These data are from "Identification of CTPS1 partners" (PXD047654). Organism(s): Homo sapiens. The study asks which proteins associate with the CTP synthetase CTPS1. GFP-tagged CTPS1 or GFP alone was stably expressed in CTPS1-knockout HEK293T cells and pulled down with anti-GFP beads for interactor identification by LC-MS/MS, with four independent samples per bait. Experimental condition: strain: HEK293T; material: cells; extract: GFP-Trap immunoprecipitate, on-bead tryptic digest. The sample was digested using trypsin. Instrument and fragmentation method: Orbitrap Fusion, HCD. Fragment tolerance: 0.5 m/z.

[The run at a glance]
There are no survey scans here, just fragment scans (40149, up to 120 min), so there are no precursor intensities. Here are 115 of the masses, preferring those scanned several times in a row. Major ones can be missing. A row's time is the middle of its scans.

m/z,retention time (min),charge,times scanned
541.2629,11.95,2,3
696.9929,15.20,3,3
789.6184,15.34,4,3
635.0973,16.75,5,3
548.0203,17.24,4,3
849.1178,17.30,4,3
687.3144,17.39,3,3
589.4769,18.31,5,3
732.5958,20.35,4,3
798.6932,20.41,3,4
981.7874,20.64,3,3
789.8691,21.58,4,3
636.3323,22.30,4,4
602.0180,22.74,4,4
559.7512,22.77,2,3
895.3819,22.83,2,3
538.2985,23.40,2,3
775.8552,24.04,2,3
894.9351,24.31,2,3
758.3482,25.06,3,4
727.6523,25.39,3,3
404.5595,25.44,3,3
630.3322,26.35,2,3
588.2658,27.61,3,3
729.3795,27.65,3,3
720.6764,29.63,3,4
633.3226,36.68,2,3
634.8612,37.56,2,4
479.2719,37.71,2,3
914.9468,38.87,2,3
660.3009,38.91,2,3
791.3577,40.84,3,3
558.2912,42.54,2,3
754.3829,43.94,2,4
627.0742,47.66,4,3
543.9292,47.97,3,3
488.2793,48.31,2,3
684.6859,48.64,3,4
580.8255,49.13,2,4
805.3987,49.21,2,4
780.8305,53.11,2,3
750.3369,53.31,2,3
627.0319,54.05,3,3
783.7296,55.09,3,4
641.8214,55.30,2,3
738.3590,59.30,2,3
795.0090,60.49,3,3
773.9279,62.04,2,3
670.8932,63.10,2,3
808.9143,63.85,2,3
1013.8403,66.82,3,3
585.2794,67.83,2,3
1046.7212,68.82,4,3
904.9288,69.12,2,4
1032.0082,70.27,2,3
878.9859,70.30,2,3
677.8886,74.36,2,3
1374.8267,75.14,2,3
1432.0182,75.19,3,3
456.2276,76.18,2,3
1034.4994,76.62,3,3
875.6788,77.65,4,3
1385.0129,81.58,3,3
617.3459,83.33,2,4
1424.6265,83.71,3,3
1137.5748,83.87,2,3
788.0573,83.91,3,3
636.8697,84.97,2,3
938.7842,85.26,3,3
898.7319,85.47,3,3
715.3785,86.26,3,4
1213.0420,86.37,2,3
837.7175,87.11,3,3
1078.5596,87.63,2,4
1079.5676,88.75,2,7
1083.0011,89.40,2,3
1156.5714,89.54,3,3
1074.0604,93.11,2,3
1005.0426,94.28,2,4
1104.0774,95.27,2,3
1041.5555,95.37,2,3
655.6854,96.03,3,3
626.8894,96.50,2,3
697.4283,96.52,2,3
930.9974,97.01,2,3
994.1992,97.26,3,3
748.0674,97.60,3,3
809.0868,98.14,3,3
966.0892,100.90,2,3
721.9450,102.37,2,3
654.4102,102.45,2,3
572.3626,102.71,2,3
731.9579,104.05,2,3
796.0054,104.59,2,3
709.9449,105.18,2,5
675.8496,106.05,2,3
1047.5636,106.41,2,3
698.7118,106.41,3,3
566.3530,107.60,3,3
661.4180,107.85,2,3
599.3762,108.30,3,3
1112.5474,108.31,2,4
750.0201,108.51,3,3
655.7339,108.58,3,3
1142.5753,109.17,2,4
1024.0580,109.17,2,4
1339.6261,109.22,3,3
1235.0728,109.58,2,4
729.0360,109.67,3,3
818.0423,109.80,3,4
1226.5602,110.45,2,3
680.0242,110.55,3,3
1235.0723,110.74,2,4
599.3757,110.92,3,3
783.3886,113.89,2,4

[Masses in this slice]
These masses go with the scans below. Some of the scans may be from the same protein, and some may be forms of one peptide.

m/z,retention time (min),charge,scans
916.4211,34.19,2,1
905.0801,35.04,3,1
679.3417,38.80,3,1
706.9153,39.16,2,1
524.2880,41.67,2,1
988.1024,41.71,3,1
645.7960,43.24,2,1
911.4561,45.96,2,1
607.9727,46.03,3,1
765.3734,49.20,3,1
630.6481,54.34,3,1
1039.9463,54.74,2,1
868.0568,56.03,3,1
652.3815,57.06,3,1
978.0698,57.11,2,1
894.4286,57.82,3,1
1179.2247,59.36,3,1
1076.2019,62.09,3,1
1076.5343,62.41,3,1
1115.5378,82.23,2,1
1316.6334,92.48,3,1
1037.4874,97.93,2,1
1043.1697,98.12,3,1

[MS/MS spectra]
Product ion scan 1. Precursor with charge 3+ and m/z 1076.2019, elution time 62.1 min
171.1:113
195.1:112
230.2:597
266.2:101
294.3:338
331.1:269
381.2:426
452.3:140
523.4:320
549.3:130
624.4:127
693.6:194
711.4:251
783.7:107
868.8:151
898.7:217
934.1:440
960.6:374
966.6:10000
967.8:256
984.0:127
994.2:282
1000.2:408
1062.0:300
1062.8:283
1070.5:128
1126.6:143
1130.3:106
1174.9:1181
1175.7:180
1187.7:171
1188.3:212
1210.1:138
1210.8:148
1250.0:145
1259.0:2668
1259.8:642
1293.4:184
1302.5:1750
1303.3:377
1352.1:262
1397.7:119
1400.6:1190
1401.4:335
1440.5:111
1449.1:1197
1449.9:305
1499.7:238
Call: TQTPPVSPAPQPTEERLPSSPVYEDAASFK, confident
Peak assignments: {"294.3": "y2+ +FK", "381.2": "y3+ +S", "452.3": "y4+ +A", "523.4": "y5+ +A", "1397.7": "y13+", "898.7": "y16++ +ERL", "1062.0": "y19++ +PTE", "1174.9": "y21++ +PQ", "1259.0": "y23++ +PA", "1302.5": "y24++ +S", "1400.6": "y26++ +PV", "934.1": "y26+++", "1449.1": "y27++ +P", "966.6": "y27+++", "230.2": "b2+ +TQ", "331.1": "b3+ +T", "711.4": "b7+"}

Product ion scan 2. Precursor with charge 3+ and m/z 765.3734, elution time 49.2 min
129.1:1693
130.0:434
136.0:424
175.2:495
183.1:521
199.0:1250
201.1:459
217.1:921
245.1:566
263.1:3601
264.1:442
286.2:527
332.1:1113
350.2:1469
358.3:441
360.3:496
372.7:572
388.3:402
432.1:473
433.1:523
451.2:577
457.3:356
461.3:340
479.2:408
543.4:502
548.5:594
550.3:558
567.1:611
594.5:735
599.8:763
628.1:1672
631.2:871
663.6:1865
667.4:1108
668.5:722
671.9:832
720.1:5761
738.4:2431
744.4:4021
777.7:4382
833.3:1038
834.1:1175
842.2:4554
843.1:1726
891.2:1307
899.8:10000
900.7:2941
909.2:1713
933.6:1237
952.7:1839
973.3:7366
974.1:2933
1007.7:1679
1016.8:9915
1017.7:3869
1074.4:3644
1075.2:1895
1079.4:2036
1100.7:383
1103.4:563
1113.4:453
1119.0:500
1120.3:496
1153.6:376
Call: M[Oxidation]DSFDEDLARPSGLLAQERK, confident
Peak assignments: {"432.1": "y3+ +ERK", "217.1": "y3++", "631.2": "y5+ +AQ", "744.4": "y6+ +L", "372.7": "y6++", "628.1": "y11++", "663.6": "y12++ +A", "720.1": "y13++ +L", "777.7": "y14++ +D", "842.2": "y15++ +E", "899.8": "y16++ +D", "973.3": "y17++ +F", "1016.8": "y18++ +S", "263.1": "b2+ +M[Oxidation]D", "350.2": "b3+ +S", "129.1": "y1-H2O+", "286.2": "y2-NH3+", "1007.7": "y18-H2O++", "245.1": "b2-H2O+", "332.1": "b3-H2O+", "479.2": "b4-H2O+", "1074.4": "y19++ or b19++"}

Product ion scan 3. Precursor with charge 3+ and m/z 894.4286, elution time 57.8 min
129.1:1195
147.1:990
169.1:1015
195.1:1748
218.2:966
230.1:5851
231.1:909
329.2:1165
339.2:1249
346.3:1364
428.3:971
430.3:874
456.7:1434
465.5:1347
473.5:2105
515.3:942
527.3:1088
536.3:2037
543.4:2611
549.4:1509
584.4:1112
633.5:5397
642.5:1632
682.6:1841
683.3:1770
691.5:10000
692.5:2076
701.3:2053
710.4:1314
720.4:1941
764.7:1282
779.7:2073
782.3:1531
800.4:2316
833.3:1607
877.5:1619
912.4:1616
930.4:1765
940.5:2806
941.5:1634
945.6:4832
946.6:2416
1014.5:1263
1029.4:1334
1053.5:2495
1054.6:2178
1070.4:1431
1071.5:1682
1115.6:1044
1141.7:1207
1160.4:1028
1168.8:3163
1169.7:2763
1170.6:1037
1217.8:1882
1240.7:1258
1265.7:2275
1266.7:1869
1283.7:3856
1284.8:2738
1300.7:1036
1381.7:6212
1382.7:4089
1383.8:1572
Call: unassigned

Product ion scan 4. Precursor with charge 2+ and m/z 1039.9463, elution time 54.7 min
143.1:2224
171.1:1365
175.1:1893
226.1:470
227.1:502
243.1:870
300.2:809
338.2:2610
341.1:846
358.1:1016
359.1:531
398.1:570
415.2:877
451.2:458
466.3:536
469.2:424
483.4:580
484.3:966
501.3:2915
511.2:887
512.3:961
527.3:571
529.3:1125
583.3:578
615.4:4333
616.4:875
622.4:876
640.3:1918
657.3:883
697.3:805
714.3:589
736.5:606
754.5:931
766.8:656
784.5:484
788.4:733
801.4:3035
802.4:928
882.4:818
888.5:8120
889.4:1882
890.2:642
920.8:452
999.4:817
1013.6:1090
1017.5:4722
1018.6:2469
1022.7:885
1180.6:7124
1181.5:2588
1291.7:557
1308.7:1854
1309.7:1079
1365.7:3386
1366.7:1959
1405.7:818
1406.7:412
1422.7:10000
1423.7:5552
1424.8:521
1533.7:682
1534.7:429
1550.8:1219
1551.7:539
Call: GLEDNQGGQYESWNYYR, confident
Peak assignments: {"175.1": "y1+ +R", "338.2": "y2+ +Y", "501.3": "y3+ +Y", "615.4": "y4+ +N", "801.4": "y5+ +W", "888.5": "y6+ +S", "1017.5": "y7+ +E", "1180.6": "y8+ +Y", "1308.7": "y9+ +Q", "1365.7": "y10+ +G", "1422.7": "y11+ +G", "1550.8": "y12+ +Q", "171.1": "b2+ +GL", "300.2": "b3+ +E", "415.2": "b4+ +D", "529.3": "b5+ +N", "657.3": "b6+ +Q", "714.3": "b7+ +G", "483.4": "y3-H2O+", "484.3": "y3-NH3+", "784.5": "y5-NH3+", "1291.7": "y9-NH3+", "1405.7": "y11-NH3+", "1533.7": "y12-NH3+", "766.8": "y12-H2O++", "511.2": "b5-H2O+", "512.3": "b5-NH3+", "640.3": "b6-NH3+", "697.3": "b7-NH3+", "754.5": "b8-NH3+", "882.4": "b9-NH3+", "143.1": "a2+", "616.4": "y4+ isotope", "802.4": "y5+ isotope", "889.4": "y6+ isotope", "1018.6": "y7+ isotope", "1181.5": "y8+ isotope", "1309.7": "y9+ isotope", "1366.7": "y10+ isotope", "1406.7": "y11-NH3+ isotope", "1423.7": "y11+ isotope", "1534.7": "y12-NH3+ isotope", "1551.7": "y12+ isotope"}

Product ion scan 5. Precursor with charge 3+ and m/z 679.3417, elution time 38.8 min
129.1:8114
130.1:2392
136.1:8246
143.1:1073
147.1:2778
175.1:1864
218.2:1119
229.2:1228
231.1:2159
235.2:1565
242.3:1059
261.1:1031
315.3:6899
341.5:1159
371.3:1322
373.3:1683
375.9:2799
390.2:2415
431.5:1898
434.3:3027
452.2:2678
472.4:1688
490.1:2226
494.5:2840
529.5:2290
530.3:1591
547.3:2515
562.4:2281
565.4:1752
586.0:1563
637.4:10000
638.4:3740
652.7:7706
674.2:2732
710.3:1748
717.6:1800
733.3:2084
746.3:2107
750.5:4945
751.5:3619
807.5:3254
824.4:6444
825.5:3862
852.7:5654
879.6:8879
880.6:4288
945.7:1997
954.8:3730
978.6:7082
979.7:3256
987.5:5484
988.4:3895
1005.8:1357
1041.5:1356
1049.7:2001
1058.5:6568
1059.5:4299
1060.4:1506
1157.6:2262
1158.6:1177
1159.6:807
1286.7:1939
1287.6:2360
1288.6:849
Call: KRTFSLQGGGGGGANGGSGGQGK as its M+1 isotope, tentative; NHTLALTETGSVFAFGENK, doubtful
The evidence is split between these peptides.
Peak assignments for the first candidate: {"147.1": "y1+ +K", "143.1": "b2++ +KR", "733.3": "b6+", "431.5": "b7++ +Q", "852.7": "b20++", "129.1": "y1-H2O+"}

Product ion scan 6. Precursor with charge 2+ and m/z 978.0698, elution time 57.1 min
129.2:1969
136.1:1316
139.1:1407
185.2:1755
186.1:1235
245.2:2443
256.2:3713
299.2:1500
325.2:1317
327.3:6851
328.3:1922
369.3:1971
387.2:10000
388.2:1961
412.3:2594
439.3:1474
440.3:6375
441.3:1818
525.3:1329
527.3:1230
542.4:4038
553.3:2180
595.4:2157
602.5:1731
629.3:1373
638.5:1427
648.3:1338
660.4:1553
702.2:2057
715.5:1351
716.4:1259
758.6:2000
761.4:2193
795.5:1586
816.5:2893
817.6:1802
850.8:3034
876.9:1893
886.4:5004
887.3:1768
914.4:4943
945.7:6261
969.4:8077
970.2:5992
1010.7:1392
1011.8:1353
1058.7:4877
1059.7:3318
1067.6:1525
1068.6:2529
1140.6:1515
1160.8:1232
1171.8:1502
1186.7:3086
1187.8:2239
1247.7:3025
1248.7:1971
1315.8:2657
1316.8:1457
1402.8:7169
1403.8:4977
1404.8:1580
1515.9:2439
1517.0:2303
Call: AIAALISEKLETLRNQGK, confident
Peak assignments: {"602.5": "y5+", "715.5": "y6+ +L", "816.5": "y7+ +T", "945.7": "y8+ +E", "1058.7": "y9+ +L", "1186.7": "y10+ +K", "1315.8": "y11+ +E", "1402.8": "y12+ +S", "702.2": "y12++", "1515.9": "y13+ +I", "758.6": "y13++", "850.8": "y15++ +AL", "886.4": "y16++ +A", "185.2": "b2+ +AI", "256.2": "b3+ +A", "327.3": "b4+ +A", "440.3": "b5+ +L", "553.3": "b6+ +I", "1010.7": "b10+", "129.2": "y1-H2O+", "299.2": "a4+", "412.3": "a5+", "969.4": "prec-H2O++", "441.3": "b5+ isotope", "817.6": "y7+ isotope", "1059.7": "y9+ isotope", "1187.8": "y10+ isotope", "1316.8": "y11+ isotope", "1403.8": "y12+ isotope", "1517.0": "y13+ isotope"}

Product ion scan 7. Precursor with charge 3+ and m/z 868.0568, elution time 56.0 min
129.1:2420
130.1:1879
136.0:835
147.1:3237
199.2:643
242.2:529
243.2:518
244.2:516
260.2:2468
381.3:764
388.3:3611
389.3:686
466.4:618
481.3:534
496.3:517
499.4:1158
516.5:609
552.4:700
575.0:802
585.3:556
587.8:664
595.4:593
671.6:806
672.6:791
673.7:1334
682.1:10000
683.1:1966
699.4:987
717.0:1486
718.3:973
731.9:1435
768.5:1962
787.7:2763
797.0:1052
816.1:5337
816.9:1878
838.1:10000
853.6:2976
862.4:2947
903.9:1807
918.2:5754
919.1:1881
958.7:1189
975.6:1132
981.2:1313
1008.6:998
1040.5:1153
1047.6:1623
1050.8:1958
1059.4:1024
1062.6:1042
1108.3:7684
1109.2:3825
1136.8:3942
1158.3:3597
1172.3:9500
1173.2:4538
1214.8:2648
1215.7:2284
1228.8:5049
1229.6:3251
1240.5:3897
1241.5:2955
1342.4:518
Call: no peptide assigned

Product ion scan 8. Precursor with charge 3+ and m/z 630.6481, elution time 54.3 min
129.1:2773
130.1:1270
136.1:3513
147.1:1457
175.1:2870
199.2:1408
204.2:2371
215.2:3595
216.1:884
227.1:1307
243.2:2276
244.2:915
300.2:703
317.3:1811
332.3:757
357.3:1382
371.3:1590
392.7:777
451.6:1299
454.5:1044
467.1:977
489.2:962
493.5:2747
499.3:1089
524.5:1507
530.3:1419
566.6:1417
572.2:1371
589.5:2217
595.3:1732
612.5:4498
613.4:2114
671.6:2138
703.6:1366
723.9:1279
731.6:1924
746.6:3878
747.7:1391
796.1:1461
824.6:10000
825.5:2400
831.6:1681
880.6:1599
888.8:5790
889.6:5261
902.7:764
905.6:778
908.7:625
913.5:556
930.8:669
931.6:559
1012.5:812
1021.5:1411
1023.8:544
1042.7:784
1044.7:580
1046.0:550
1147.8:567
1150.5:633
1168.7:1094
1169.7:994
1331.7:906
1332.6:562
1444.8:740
Call: ELQLEYLLGAFES[Phospho]LGK, leaning
Peak assignments: {"147.1": "y1+ +K", "204.2": "y2+ +G", "317.3": "y3+ +L", "824.6": "y14++", "243.2": "b2+ +EL", "371.3": "b3+ +Q", "530.3": "b9++", "129.1": "y1-H2O+", "1042.7": "b9-NH3+", "215.2": "a2+", "595.3": "y5-H2O+ or b5-H2O+", "613.4": "y5+ or b5+", "136.1": "immonium Y"}

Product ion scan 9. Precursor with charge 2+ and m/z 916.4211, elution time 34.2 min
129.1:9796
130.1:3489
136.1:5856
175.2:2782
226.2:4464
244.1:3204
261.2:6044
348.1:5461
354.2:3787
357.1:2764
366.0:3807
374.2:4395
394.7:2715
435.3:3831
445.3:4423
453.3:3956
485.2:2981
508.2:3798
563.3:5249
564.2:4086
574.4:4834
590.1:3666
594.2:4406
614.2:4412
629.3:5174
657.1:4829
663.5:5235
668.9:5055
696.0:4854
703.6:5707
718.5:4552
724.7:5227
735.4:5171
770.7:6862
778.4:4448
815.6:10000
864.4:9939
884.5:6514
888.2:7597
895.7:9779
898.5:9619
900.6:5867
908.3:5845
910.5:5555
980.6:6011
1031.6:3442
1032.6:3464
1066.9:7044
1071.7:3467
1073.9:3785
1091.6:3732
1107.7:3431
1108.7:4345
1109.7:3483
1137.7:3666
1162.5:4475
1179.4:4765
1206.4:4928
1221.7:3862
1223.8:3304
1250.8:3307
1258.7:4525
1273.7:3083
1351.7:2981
Call: SDYSEAAKQYDEALNK, confident
Peak assignments: {"261.2": "y2+ +NK", "374.2": "y3+ +L", "445.3": "y4+ +A", "574.4": "y5+ +E", "980.6": "y8+ +QYD", "1108.7": "y9+ +K", "1250.8": "y11+ +AA", "815.6": "y14++ +YSE", "453.3": "b4+", "1258.7": "b11+", "357.1": "y3-NH3+", "348.1": "b3-H2O+", "435.3": "b4-H2O+", "175.2": "a2+", "136.1": "immonium Y", "1109.7": "y9+ isotope"}

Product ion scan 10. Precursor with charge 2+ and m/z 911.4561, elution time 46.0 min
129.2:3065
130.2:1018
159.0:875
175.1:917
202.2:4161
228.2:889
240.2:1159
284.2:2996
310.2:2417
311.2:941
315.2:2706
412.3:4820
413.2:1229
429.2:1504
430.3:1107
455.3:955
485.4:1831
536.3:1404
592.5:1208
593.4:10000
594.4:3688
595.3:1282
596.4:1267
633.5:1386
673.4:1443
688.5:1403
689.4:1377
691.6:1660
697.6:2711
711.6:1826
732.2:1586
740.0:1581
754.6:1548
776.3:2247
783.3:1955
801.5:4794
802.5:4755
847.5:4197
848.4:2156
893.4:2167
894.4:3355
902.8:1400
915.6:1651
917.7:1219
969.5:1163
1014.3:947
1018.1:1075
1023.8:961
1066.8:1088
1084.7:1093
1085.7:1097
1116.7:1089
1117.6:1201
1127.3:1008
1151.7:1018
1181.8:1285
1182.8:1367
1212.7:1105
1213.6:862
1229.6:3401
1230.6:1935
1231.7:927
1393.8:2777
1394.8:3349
Call: SNLNPDAKEFIPGEKY, confident
Peak assignments: {"310.2": "y2+ +KY", "593.4": "y5+ +PGE", "1393.8": "y12+", "697.6": "y12++", "754.6": "y13++ +N", "202.2": "b2+ +SN", "315.2": "b3+ +L", "429.2": "b4+ +N", "969.5": "b9+", "485.4": "b9++", "1116.7": "b10+ +F", "1229.6": "b11+ +I", "412.3": "b4-NH3+", "1212.7": "b11-NH3+", "688.5": "y6-H2O+ or y12-H2O++", "413.2": "b4-NH3+ isotope", "594.4": "y5+ isotope", "1213.6": "b11-NH3+ isotope", "1230.6": "b11+ isotope"}

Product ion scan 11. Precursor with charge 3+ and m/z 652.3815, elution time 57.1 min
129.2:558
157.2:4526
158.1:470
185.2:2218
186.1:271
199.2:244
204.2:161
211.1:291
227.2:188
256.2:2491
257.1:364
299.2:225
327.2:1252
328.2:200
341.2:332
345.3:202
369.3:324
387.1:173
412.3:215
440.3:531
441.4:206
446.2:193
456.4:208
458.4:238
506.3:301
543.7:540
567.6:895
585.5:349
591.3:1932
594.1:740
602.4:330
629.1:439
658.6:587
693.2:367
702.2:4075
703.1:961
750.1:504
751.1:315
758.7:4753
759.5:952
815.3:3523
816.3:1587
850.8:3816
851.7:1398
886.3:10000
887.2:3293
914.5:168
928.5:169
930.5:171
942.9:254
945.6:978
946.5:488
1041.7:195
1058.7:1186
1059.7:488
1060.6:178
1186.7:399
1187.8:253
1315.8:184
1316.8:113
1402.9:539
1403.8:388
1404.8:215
Same neutral mass as scan 6, in a different charge state and at about the same time. The peaks in common include that scan's y9+, y10+, y11+, y12+, y12++, y13++, y15++ and y16++.
Call: AIAALISEKLETLRNQGK, confident
Peak assignments: {"204.2": "y2+ +GK", "446.2": "y4+ +NQ", "602.4": "y5+ +R", "945.6": "y8+ +ETL", "1058.7": "y9+ +L", "1186.7": "y10+ +K", "594.1": "y10++", "1315.8": "y11+ +E", "658.6": "y11++", "1402.9": "y12+ +S", "702.2": "y12++", "758.7": "y13++ +I", "815.3": "y14++ +L", "850.8": "y15++ +A", "567.6": "y15+++", "886.3": "y16++ +A", "591.3": "y16+++", "185.2": "b2+ +AI", "256.2": "b3+ +A", "327.2": "b4+ +A", "440.3": "b5+ +L", "129.2": "y1-H2O+", "157.2": "a2+", "299.2": "a4+", "412.3": "a5+", "441.4": "b5+ isotope", "946.5": "y8+ isotope", "1059.7": "y9+ isotope", "1187.8": "y10+ isotope", "1316.8": "y11+ isotope", "1403.8": "y12+ isotope"}

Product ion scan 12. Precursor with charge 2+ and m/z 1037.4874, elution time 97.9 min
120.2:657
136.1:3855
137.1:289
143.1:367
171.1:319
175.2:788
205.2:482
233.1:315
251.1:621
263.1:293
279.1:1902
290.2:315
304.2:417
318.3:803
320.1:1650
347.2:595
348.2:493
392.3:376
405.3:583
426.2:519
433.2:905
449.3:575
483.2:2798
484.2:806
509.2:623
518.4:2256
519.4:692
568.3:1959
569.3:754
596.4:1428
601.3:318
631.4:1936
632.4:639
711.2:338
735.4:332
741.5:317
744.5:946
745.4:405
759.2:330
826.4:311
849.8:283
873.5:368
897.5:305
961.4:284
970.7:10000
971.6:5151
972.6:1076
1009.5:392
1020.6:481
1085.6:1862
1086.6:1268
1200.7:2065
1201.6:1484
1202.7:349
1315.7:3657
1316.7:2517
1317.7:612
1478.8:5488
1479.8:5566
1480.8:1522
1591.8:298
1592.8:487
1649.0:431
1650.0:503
Call: YDFGIYDDDPEIITLER, confident
Peak assignments: {"175.2": "y1+ +R", "304.2": "y2+ +E", "518.4": "y4+ +TL", "631.4": "y5+ +I", "744.5": "y6+ +I", "873.5": "y7+ +E", "970.7": "y8+ +P", "1085.6": "y9+ +D", "1200.7": "y10+ +D", "1315.7": "y11+ +D", "1478.8": "y12+ +Y", "1591.8": "y13+ +I", "1649.0": "y14+ +G", "279.1": "b2+ +YD", "426.2": "b3+ +F", "483.2": "b4+ +G", "596.4": "b5+ +I", "741.5": "b6-H2O+", "251.1": "a2+", "568.3": "a5+", "961.4": "a8+", "120.2": "immonium F", "484.2": "b4+ isotope", "519.4": "y4+ isotope", "632.4": "y5+ isotope", "745.4": "y6+ isotope", "971.6": "y8+ isotope", "1086.6": "y9+ isotope", "1201.6": "y10+ isotope", "1316.7": "y11+ isotope", "1479.8": "y12+ isotope", "1650.0": "y14+ isotope"}

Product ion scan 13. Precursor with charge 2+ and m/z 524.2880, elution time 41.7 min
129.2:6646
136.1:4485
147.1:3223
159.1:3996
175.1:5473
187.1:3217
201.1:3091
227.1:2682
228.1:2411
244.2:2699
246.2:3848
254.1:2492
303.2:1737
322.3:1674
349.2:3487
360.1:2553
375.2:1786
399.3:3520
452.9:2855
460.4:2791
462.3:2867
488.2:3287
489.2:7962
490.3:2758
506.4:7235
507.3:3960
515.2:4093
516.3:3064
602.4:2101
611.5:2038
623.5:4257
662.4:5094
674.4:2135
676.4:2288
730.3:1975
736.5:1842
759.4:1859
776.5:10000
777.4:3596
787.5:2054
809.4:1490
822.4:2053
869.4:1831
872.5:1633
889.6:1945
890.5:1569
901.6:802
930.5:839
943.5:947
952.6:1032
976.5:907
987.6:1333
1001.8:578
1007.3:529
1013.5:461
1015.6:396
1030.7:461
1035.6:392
Call: ASINSLLSDK, confident
Peak assignments: {"147.1": "y1+ +K", "349.2": "y3+ +SD", "462.3": "y4+ +L", "662.4": "y6+ +SL", "776.5": "y7+ +N", "889.6": "y8+ +I", "976.5": "y9+ +S", "159.1": "b2+ +AS", "901.6": "b9+", "129.2": "y1-H2O+", "759.4": "y7-NH3+", "872.5": "y8-NH3+", "254.1": "b3-H2O+", "244.2": "a3+ or y2-H2O+", "515.2": "prec-H2O++", "777.4": "y7+ isotope"}

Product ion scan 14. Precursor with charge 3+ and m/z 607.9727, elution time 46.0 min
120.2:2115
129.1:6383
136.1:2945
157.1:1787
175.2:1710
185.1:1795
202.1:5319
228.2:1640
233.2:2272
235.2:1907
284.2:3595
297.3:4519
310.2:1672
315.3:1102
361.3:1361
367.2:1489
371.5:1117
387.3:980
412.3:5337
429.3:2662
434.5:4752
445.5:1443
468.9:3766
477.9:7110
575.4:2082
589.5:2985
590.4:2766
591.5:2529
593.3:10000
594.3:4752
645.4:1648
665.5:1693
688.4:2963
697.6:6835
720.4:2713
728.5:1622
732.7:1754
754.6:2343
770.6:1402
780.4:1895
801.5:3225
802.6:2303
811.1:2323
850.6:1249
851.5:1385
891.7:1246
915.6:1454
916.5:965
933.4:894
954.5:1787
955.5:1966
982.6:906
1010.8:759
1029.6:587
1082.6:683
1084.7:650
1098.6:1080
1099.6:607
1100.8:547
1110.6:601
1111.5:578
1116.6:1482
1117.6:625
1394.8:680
Same neutral mass as scan 10, in a different charge state and at about the same time. Shared peaks include that scan's b2+, b3+, b4+, b10+, y2+, y5+, y12++ and y13++.
Call: SNLNPDAKEFIPGEKY, confident
Peak assignments: {"310.2": "y2+ +KY", "593.3": "y5+ +PGE", "982.6": "y8+ +EFI", "1110.6": "y9+ +K", "697.6": "y12++ +PDA", "754.6": "y13++ +N", "811.1": "y14++ +L", "202.1": "b2+ +SN", "315.3": "b3+ +L", "429.3": "b4+ +N", "1116.6": "b10+", "185.1": "b2-NH3+", "1098.6": "b10-H2O+", "297.3": "y5++ or b3-H2O+", "688.4": "y6-H2O+ or y12-H2O++", "120.2": "immonium F", "136.1": "immonium Y", "594.3": "y5+ isotope", "1117.6": "b10+ isotope"}

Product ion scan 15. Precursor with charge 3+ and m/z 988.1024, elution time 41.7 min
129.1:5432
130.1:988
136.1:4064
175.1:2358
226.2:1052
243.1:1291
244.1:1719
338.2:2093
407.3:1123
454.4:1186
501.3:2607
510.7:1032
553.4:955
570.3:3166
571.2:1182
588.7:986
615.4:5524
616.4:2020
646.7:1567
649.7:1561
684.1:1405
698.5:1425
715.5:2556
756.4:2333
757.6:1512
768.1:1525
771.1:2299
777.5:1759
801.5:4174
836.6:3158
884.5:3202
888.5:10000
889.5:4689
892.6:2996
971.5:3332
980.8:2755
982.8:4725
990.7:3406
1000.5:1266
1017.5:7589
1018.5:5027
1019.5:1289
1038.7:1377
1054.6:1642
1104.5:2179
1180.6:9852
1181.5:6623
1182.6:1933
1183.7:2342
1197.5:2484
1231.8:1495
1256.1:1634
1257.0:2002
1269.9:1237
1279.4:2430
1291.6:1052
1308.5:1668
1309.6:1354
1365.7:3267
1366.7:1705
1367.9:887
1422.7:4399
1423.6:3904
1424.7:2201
Against scan 4, this peptide measures about 883.41 Da heavier. Shared peaks include that scan's y4+, y5+, y6+, y7+, y8+, y9+, y10+ and y11+. Moved by the same mass: that scan's b2+ to 1054.6 (b9+ here), b3+ to 1183.7 (b10+ here).
Call: YDKYGEKGLEDNQGGQYESWNYYR, confident
Peak assignments: {"175.1": "y1+ +R", "338.2": "y2+ +Y", "501.3": "y3+ +Y", "615.4": "y4+ +N", "801.5": "y5+ +W", "888.5": "y6+ +S", "1017.5": "y7+ +E", "1180.6": "y8+ +Y", "1308.5": "y9+ +Q", "1365.7": "y10+ +G", "1422.7": "y11+ +G", "1197.5": "y20++", "407.3": "b3+ +YDK", "570.3": "b4+ +Y", "756.4": "b6+ +GE", "884.5": "b7+ +K", "1054.6": "b9+ +GL", "1183.7": "b10+ +E", "771.1": "b13++ +DNQ", "1231.8": "b21++", "1000.5": "y7-NH3+", "1291.6": "y9-NH3+", "649.7": "b17+++ or b11++", "136.1": "immonium Y", "571.2": "b4+ isotope", "616.4": "y4+ isotope", "889.5": "y6+ isotope", "1018.5": "y7+ isotope", "1181.5": "y8+ isotope", "1309.6": "y9+ isotope", "1366.7": "y10+ isotope", "1423.6": "y11+ isotope"}

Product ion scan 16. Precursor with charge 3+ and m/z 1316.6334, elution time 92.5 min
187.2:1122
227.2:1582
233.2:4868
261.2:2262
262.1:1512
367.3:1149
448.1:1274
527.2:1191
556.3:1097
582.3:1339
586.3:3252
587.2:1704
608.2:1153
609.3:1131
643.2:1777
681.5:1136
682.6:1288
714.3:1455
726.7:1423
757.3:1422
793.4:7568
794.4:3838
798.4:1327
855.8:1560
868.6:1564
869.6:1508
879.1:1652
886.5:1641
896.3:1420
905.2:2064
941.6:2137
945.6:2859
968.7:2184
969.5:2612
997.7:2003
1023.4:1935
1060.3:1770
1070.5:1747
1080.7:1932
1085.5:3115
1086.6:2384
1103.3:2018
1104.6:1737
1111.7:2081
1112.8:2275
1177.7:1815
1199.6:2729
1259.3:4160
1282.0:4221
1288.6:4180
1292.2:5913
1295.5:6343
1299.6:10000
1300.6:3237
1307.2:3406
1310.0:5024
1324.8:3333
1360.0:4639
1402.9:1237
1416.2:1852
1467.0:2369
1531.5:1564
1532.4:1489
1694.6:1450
Call: FIADGGPEVETIALQNNRENQAFSFLYEPN[Deamidated]SQGYK, tentative
Peak assignments: {"367.3": "y3+ +GYK", "582.3": "y5+ +SQ", "794.4": "y7+ +PN[Deamidated]", "1199.6": "y10+ +LYE", "1324.8": "y22++", "1360.0": "y23++ +A", "1694.6": "y29++", "261.2": "b2+ +FI", "886.5": "b9+", "1085.5": "b20++", "1259.3": "y21-H2O++", "868.6": "b9-H2O+", "233.2": "a2+"}

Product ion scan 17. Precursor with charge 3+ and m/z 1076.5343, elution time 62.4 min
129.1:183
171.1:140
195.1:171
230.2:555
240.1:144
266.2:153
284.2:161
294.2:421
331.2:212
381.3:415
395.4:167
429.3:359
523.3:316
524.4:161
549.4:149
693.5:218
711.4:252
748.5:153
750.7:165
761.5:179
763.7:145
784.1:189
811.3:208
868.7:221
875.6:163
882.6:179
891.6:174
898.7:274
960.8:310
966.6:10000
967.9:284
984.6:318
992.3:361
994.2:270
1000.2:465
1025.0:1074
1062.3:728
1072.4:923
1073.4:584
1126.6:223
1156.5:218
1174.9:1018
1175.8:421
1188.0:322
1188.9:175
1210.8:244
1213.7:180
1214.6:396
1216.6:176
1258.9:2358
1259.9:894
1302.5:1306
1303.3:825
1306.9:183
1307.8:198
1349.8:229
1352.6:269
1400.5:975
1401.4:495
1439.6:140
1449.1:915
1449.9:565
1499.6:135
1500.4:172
Against scan 1, the neutral mass is about 1.00 Da heavier. Shared peaks include scan 1's y16++, y19++, y21++, y23++, y24++, y26++, y27++ and y27+++.
Call: TQTPPVSPAPQ[Deamidated]PTEERLPSSPVYEDAASFK, leaning; TQTPPVSPAPQPTEERLPSSPVYEDAASFK as its M+1 isotope, doubtful
The extra dalton could be deamidation or an isotope peak.
Peak assignments for the first candidate: {"294.2": "y2+ +FK", "381.3": "y3+ +S", "523.3": "y5+ +AA", "898.7": "y16++", "1062.3": "y19++ +PTE", "1174.9": "y21++ +PQ[Deamidated]", "1210.8": "y22++ +A", "1258.9": "y23++ +P", "1302.5": "y24++ +S", "1400.5": "y26++ +PV", "1449.1": "y27++ +P", "966.6": "y27+++", "230.2": "b2+ +TQ", "331.2": "b3+ +T", "711.4": "b7+", "693.5": "b7-H2O+"}

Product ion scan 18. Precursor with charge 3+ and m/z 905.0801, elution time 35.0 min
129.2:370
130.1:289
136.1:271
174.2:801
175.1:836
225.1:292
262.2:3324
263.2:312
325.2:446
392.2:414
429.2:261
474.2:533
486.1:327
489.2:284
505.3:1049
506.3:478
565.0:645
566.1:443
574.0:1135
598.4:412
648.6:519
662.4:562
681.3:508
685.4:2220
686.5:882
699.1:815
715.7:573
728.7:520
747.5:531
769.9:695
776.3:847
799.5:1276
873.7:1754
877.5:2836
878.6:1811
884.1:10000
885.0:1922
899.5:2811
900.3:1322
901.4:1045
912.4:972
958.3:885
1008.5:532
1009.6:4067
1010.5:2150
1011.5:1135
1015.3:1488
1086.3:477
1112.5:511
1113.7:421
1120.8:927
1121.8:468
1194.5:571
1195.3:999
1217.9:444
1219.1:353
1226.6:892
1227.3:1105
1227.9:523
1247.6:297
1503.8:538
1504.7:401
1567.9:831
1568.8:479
Call: ANM[Oxidation]GVSREDVTFEDHPLNPNPDSR, fairly confident
Peak assignments: {"175.1": "y1+ +R", "262.2": "y2+ +S", "474.2": "y4+ +PD", "685.4": "y6+ +PN", "799.5": "y7+ +N", "912.4": "y8+ +L", "1009.6": "y9+ +P", "505.3": "y9++", "574.0": "y10++ +H", "489.2": "b5+", "662.4": "b12++", "958.3": "b17++", "1015.3": "b18++ +N", "1120.8": "b20++ +PN", "1226.6": "b22++ +PD", "899.5": "prec-H2O+++", "686.5": "y6+ isotope", "1010.5": "y9+ isotope"}

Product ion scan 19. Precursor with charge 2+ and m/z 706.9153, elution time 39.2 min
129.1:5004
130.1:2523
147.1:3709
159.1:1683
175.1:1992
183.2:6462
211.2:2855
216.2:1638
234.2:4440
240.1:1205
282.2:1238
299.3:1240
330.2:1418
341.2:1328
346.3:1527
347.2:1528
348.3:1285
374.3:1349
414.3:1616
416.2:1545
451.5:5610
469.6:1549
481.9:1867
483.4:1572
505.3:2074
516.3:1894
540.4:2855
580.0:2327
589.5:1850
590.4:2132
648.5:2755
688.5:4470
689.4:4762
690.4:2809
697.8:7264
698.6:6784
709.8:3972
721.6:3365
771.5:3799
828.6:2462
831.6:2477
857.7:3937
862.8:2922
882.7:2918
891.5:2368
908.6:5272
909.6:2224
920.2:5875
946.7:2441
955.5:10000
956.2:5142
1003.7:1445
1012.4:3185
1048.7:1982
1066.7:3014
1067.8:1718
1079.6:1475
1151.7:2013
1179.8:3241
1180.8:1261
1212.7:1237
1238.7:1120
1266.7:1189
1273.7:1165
Call: NSQVRLPLGTLSK, confident
Peak assignments: {"147.1": "y1+ +K", "234.2": "y2+ +S", "347.2": "y3+ +L", "505.3": "y5+ +GT", "828.6": "y8+ +LPL", "908.6": "b8+", "483.4": "b9++ +G", "1066.7": "b10+ +T", "1179.8": "b11+ +L", "590.4": "b11++", "1266.7": "b12+ +S", "129.1": "y1-H2O+", "216.2": "y2-H2O+", "891.5": "b8-NH3+", "1048.7": "b10-H2O+", "1151.7": "a11+", "1238.7": "a12+", "330.2": "b3+ or y3-NH3+", "697.8": "prec-H2O++", "909.6": "b8+ isotope", "1067.8": "b10+ isotope", "1180.8": "b11+ isotope"}

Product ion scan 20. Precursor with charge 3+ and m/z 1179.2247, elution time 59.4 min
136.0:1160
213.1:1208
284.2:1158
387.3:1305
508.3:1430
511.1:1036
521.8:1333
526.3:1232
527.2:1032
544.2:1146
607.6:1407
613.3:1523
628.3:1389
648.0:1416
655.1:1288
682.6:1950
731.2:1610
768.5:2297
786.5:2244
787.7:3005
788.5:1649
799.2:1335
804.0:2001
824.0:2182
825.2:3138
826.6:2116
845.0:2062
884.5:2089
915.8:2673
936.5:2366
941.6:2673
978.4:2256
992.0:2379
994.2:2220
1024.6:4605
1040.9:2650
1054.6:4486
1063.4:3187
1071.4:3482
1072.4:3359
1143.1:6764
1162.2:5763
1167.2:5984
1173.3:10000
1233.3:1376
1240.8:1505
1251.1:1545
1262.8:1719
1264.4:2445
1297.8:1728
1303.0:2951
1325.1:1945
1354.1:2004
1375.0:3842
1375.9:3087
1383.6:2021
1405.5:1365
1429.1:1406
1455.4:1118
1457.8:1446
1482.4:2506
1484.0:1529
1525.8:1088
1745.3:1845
Call: not identified

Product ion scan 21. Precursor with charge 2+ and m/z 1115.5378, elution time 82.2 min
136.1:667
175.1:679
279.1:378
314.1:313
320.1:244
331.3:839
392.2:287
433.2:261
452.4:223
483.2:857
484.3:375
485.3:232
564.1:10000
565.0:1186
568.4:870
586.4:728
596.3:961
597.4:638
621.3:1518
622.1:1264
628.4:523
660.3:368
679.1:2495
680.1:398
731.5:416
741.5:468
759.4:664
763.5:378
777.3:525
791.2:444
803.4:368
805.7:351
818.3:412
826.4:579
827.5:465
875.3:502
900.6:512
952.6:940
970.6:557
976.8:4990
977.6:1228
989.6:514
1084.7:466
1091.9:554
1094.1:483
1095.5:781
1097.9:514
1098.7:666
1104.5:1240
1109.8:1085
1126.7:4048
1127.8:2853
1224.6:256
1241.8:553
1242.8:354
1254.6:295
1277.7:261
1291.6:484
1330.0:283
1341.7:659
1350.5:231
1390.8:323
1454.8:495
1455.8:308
Against scan 12, the neutral mass is about 156.10 Da heavier. Recurring here: that scan's b2+, b4+, b5+ and y1+. Shifted by that mass: scan 12's y6+ to 900.6 (y7+ here), y8+ to 1126.7 (y9+ here), y9+ to 1241.8 (y10+ here).
Call: YDFGIYDDDPEIITLERR, confident
Peak assignments: {"175.1": "y1+ +R", "331.3": "y2+ +R", "900.6": "y7+", "1126.7": "y9+ +PE", "564.1": "y9++", "1241.8": "y10+ +D", "621.3": "y10++", "679.1": "y11++ +D", "976.8": "y16++", "279.1": "b2+ +YD", "483.2": "b4+ +FG", "596.3": "b5+ +I", "759.4": "b6+ +Y", "1104.5": "b9+ +DDD", "314.1": "y2-NH3+", "1109.8": "y9-NH3+", "1224.6": "y10-NH3+", "1454.8": "y12-NH3+", "741.5": "b6-H2O+", "568.4": "a5+", "731.5": "a6+", "484.3": "b4+ isotope", "1127.8": "y9+ isotope", "1242.8": "y10+ isotope", "1455.8": "y12-NH3+ isotope"}

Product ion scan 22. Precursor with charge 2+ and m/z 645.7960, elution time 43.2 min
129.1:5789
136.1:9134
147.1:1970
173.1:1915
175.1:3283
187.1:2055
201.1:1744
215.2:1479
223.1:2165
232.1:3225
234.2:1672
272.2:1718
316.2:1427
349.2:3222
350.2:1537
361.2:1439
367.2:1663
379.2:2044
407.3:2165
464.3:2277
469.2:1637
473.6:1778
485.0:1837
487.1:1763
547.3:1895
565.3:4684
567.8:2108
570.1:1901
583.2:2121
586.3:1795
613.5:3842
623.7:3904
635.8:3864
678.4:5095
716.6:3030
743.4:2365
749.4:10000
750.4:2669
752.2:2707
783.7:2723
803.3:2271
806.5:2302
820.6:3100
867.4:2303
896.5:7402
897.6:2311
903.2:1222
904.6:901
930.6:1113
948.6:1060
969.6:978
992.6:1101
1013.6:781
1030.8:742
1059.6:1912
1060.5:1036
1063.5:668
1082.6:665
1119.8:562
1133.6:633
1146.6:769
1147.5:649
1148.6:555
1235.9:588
Call: SGSYFALTDDSK, confident
Peak assignments: {"147.1": "y1+ +K", "234.2": "y2+ +S", "349.2": "y3+ +D", "464.3": "y4+ +D", "565.3": "y5+ +T", "678.4": "y6+ +L", "749.4": "y7+ +A", "896.5": "y8+ +F", "1059.6": "y9+ +Y", "1146.6": "y10+ +S", "232.1": "b3+ +SGS", "129.1": "y1-H2O+", "547.3": "y5-H2O+", "215.2": "b3-NH3+", "367.2": "a4+", "136.1": "immonium Y", "750.4": "y7+ isotope", "897.6": "y8+ isotope", "1060.5": "y9+ isotope", "1147.5": "y10+ isotope"}

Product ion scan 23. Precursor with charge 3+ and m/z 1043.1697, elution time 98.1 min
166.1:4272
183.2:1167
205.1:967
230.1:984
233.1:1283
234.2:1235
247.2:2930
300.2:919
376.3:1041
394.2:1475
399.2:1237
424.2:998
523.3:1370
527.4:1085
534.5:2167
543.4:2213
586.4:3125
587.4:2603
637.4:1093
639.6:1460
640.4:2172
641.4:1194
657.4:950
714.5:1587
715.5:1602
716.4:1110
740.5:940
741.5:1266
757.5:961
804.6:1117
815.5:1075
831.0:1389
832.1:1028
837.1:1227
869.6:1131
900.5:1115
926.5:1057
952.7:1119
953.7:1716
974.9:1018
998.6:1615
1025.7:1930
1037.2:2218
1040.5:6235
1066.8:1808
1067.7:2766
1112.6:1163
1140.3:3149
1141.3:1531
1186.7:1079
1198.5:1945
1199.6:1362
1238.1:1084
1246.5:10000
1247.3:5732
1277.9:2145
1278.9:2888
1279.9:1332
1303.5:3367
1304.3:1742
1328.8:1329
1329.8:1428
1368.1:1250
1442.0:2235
Call: VM[Oxidation]FENPDFQVDEESEEFRLLNPLVSK, fairly confident
Peak assignments: {"543.4": "y5+", "657.4": "y6+ +N", "1186.7": "y10+", "831.0": "y14++", "1066.8": "y18++", "1140.3": "y19++ +F", "1246.5": "y21++ +PD", "1303.5": "y22++ +N", "1368.1": "y23++ +E", "247.2": "b2+ +VM[Oxidation]", "394.2": "b3+ +F", "523.3": "b4+ +E", "637.4": "b5+ +N", "640.4": "y6-NH3+", "376.3": "b3-H2O+", "1037.2": "prec-H2O+++", "641.4": "y6-NH3+ isotope"}

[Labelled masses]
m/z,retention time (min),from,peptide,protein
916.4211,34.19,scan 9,SDYSEAAKQYDEALNK,PRKDC
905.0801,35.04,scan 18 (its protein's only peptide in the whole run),ANM[Oxidation]GVSREDVTFEDHPLNPNPDSR,TBC1D13 (rests on one peptide)
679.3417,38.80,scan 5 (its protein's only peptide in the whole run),KRTFSLQGGGGGGANGGSGGQGK as its M+1 isotope (uncertain),"SKOR1, if the peptide is right (rests on one peptide)"
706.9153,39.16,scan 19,NSQVRLPLGTLSK,RNMT
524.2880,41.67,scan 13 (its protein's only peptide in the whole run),ASINSLLSDK,ATP7A (rests on one peptide)
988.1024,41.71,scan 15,YDKYGEKGLEDNQGGQYESWNYYR,DNAJC10
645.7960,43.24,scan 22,SGSYFALTDDSK,WDR4
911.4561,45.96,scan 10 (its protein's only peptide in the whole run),SNLNPDAKEFIPGEKY,PAIP2B (rests on one peptide)
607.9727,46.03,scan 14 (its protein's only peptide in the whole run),SNLNPDAKEFIPGEKY,PAIP2B (rests on one peptide)
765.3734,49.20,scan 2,M[Oxidation]DSFDEDLARPSGLLAQERK,THRAP3
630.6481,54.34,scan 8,ELQLEYLLGAFES[Phospho]LGK (uncertain),"ECPAS, if the peptide is right"
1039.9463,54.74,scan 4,GLEDNQGGQYESWNYYR,DNAJC10
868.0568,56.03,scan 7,unknown,-
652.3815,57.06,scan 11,AIAALISEKLETLRNQGK,DNAJC10
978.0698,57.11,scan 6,AIAALISEKLETLRNQGK,DNAJC10
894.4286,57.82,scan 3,unknown,-
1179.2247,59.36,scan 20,unknown,-
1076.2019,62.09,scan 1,TQTPPVSPAPQPTEERLPSSPVYEDAASFK,CTTN
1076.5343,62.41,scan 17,TQTPPVSPAPQ[Deamidated]PTEERLPSSPVYEDAASFK (uncertain),CTTN
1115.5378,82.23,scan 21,YDFGIYDDDPEIITLERR,DNAJC10
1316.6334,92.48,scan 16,FIADGGPEVETIALQNNRENQAFSFLYEPN[Deamidated]SQGYK (uncertain),"SUGP1, if the peptide is right"
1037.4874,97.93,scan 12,YDFGIYDDDPEIITLER,DNAJC10
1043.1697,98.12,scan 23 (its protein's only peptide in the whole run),VM[Oxidation]FENPDFQVDEESEEFRLLNPLVSK,NOL10 (rests on one peptide)

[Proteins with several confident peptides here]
- Scans 4, 6, 11, 12, 15 and 21: 5 peptides of DnaJ homolog subfamily C member 10 (DNAJC10, Q8IXB1). These scans cover residues 96-137 and 770-787 of its 793 residues.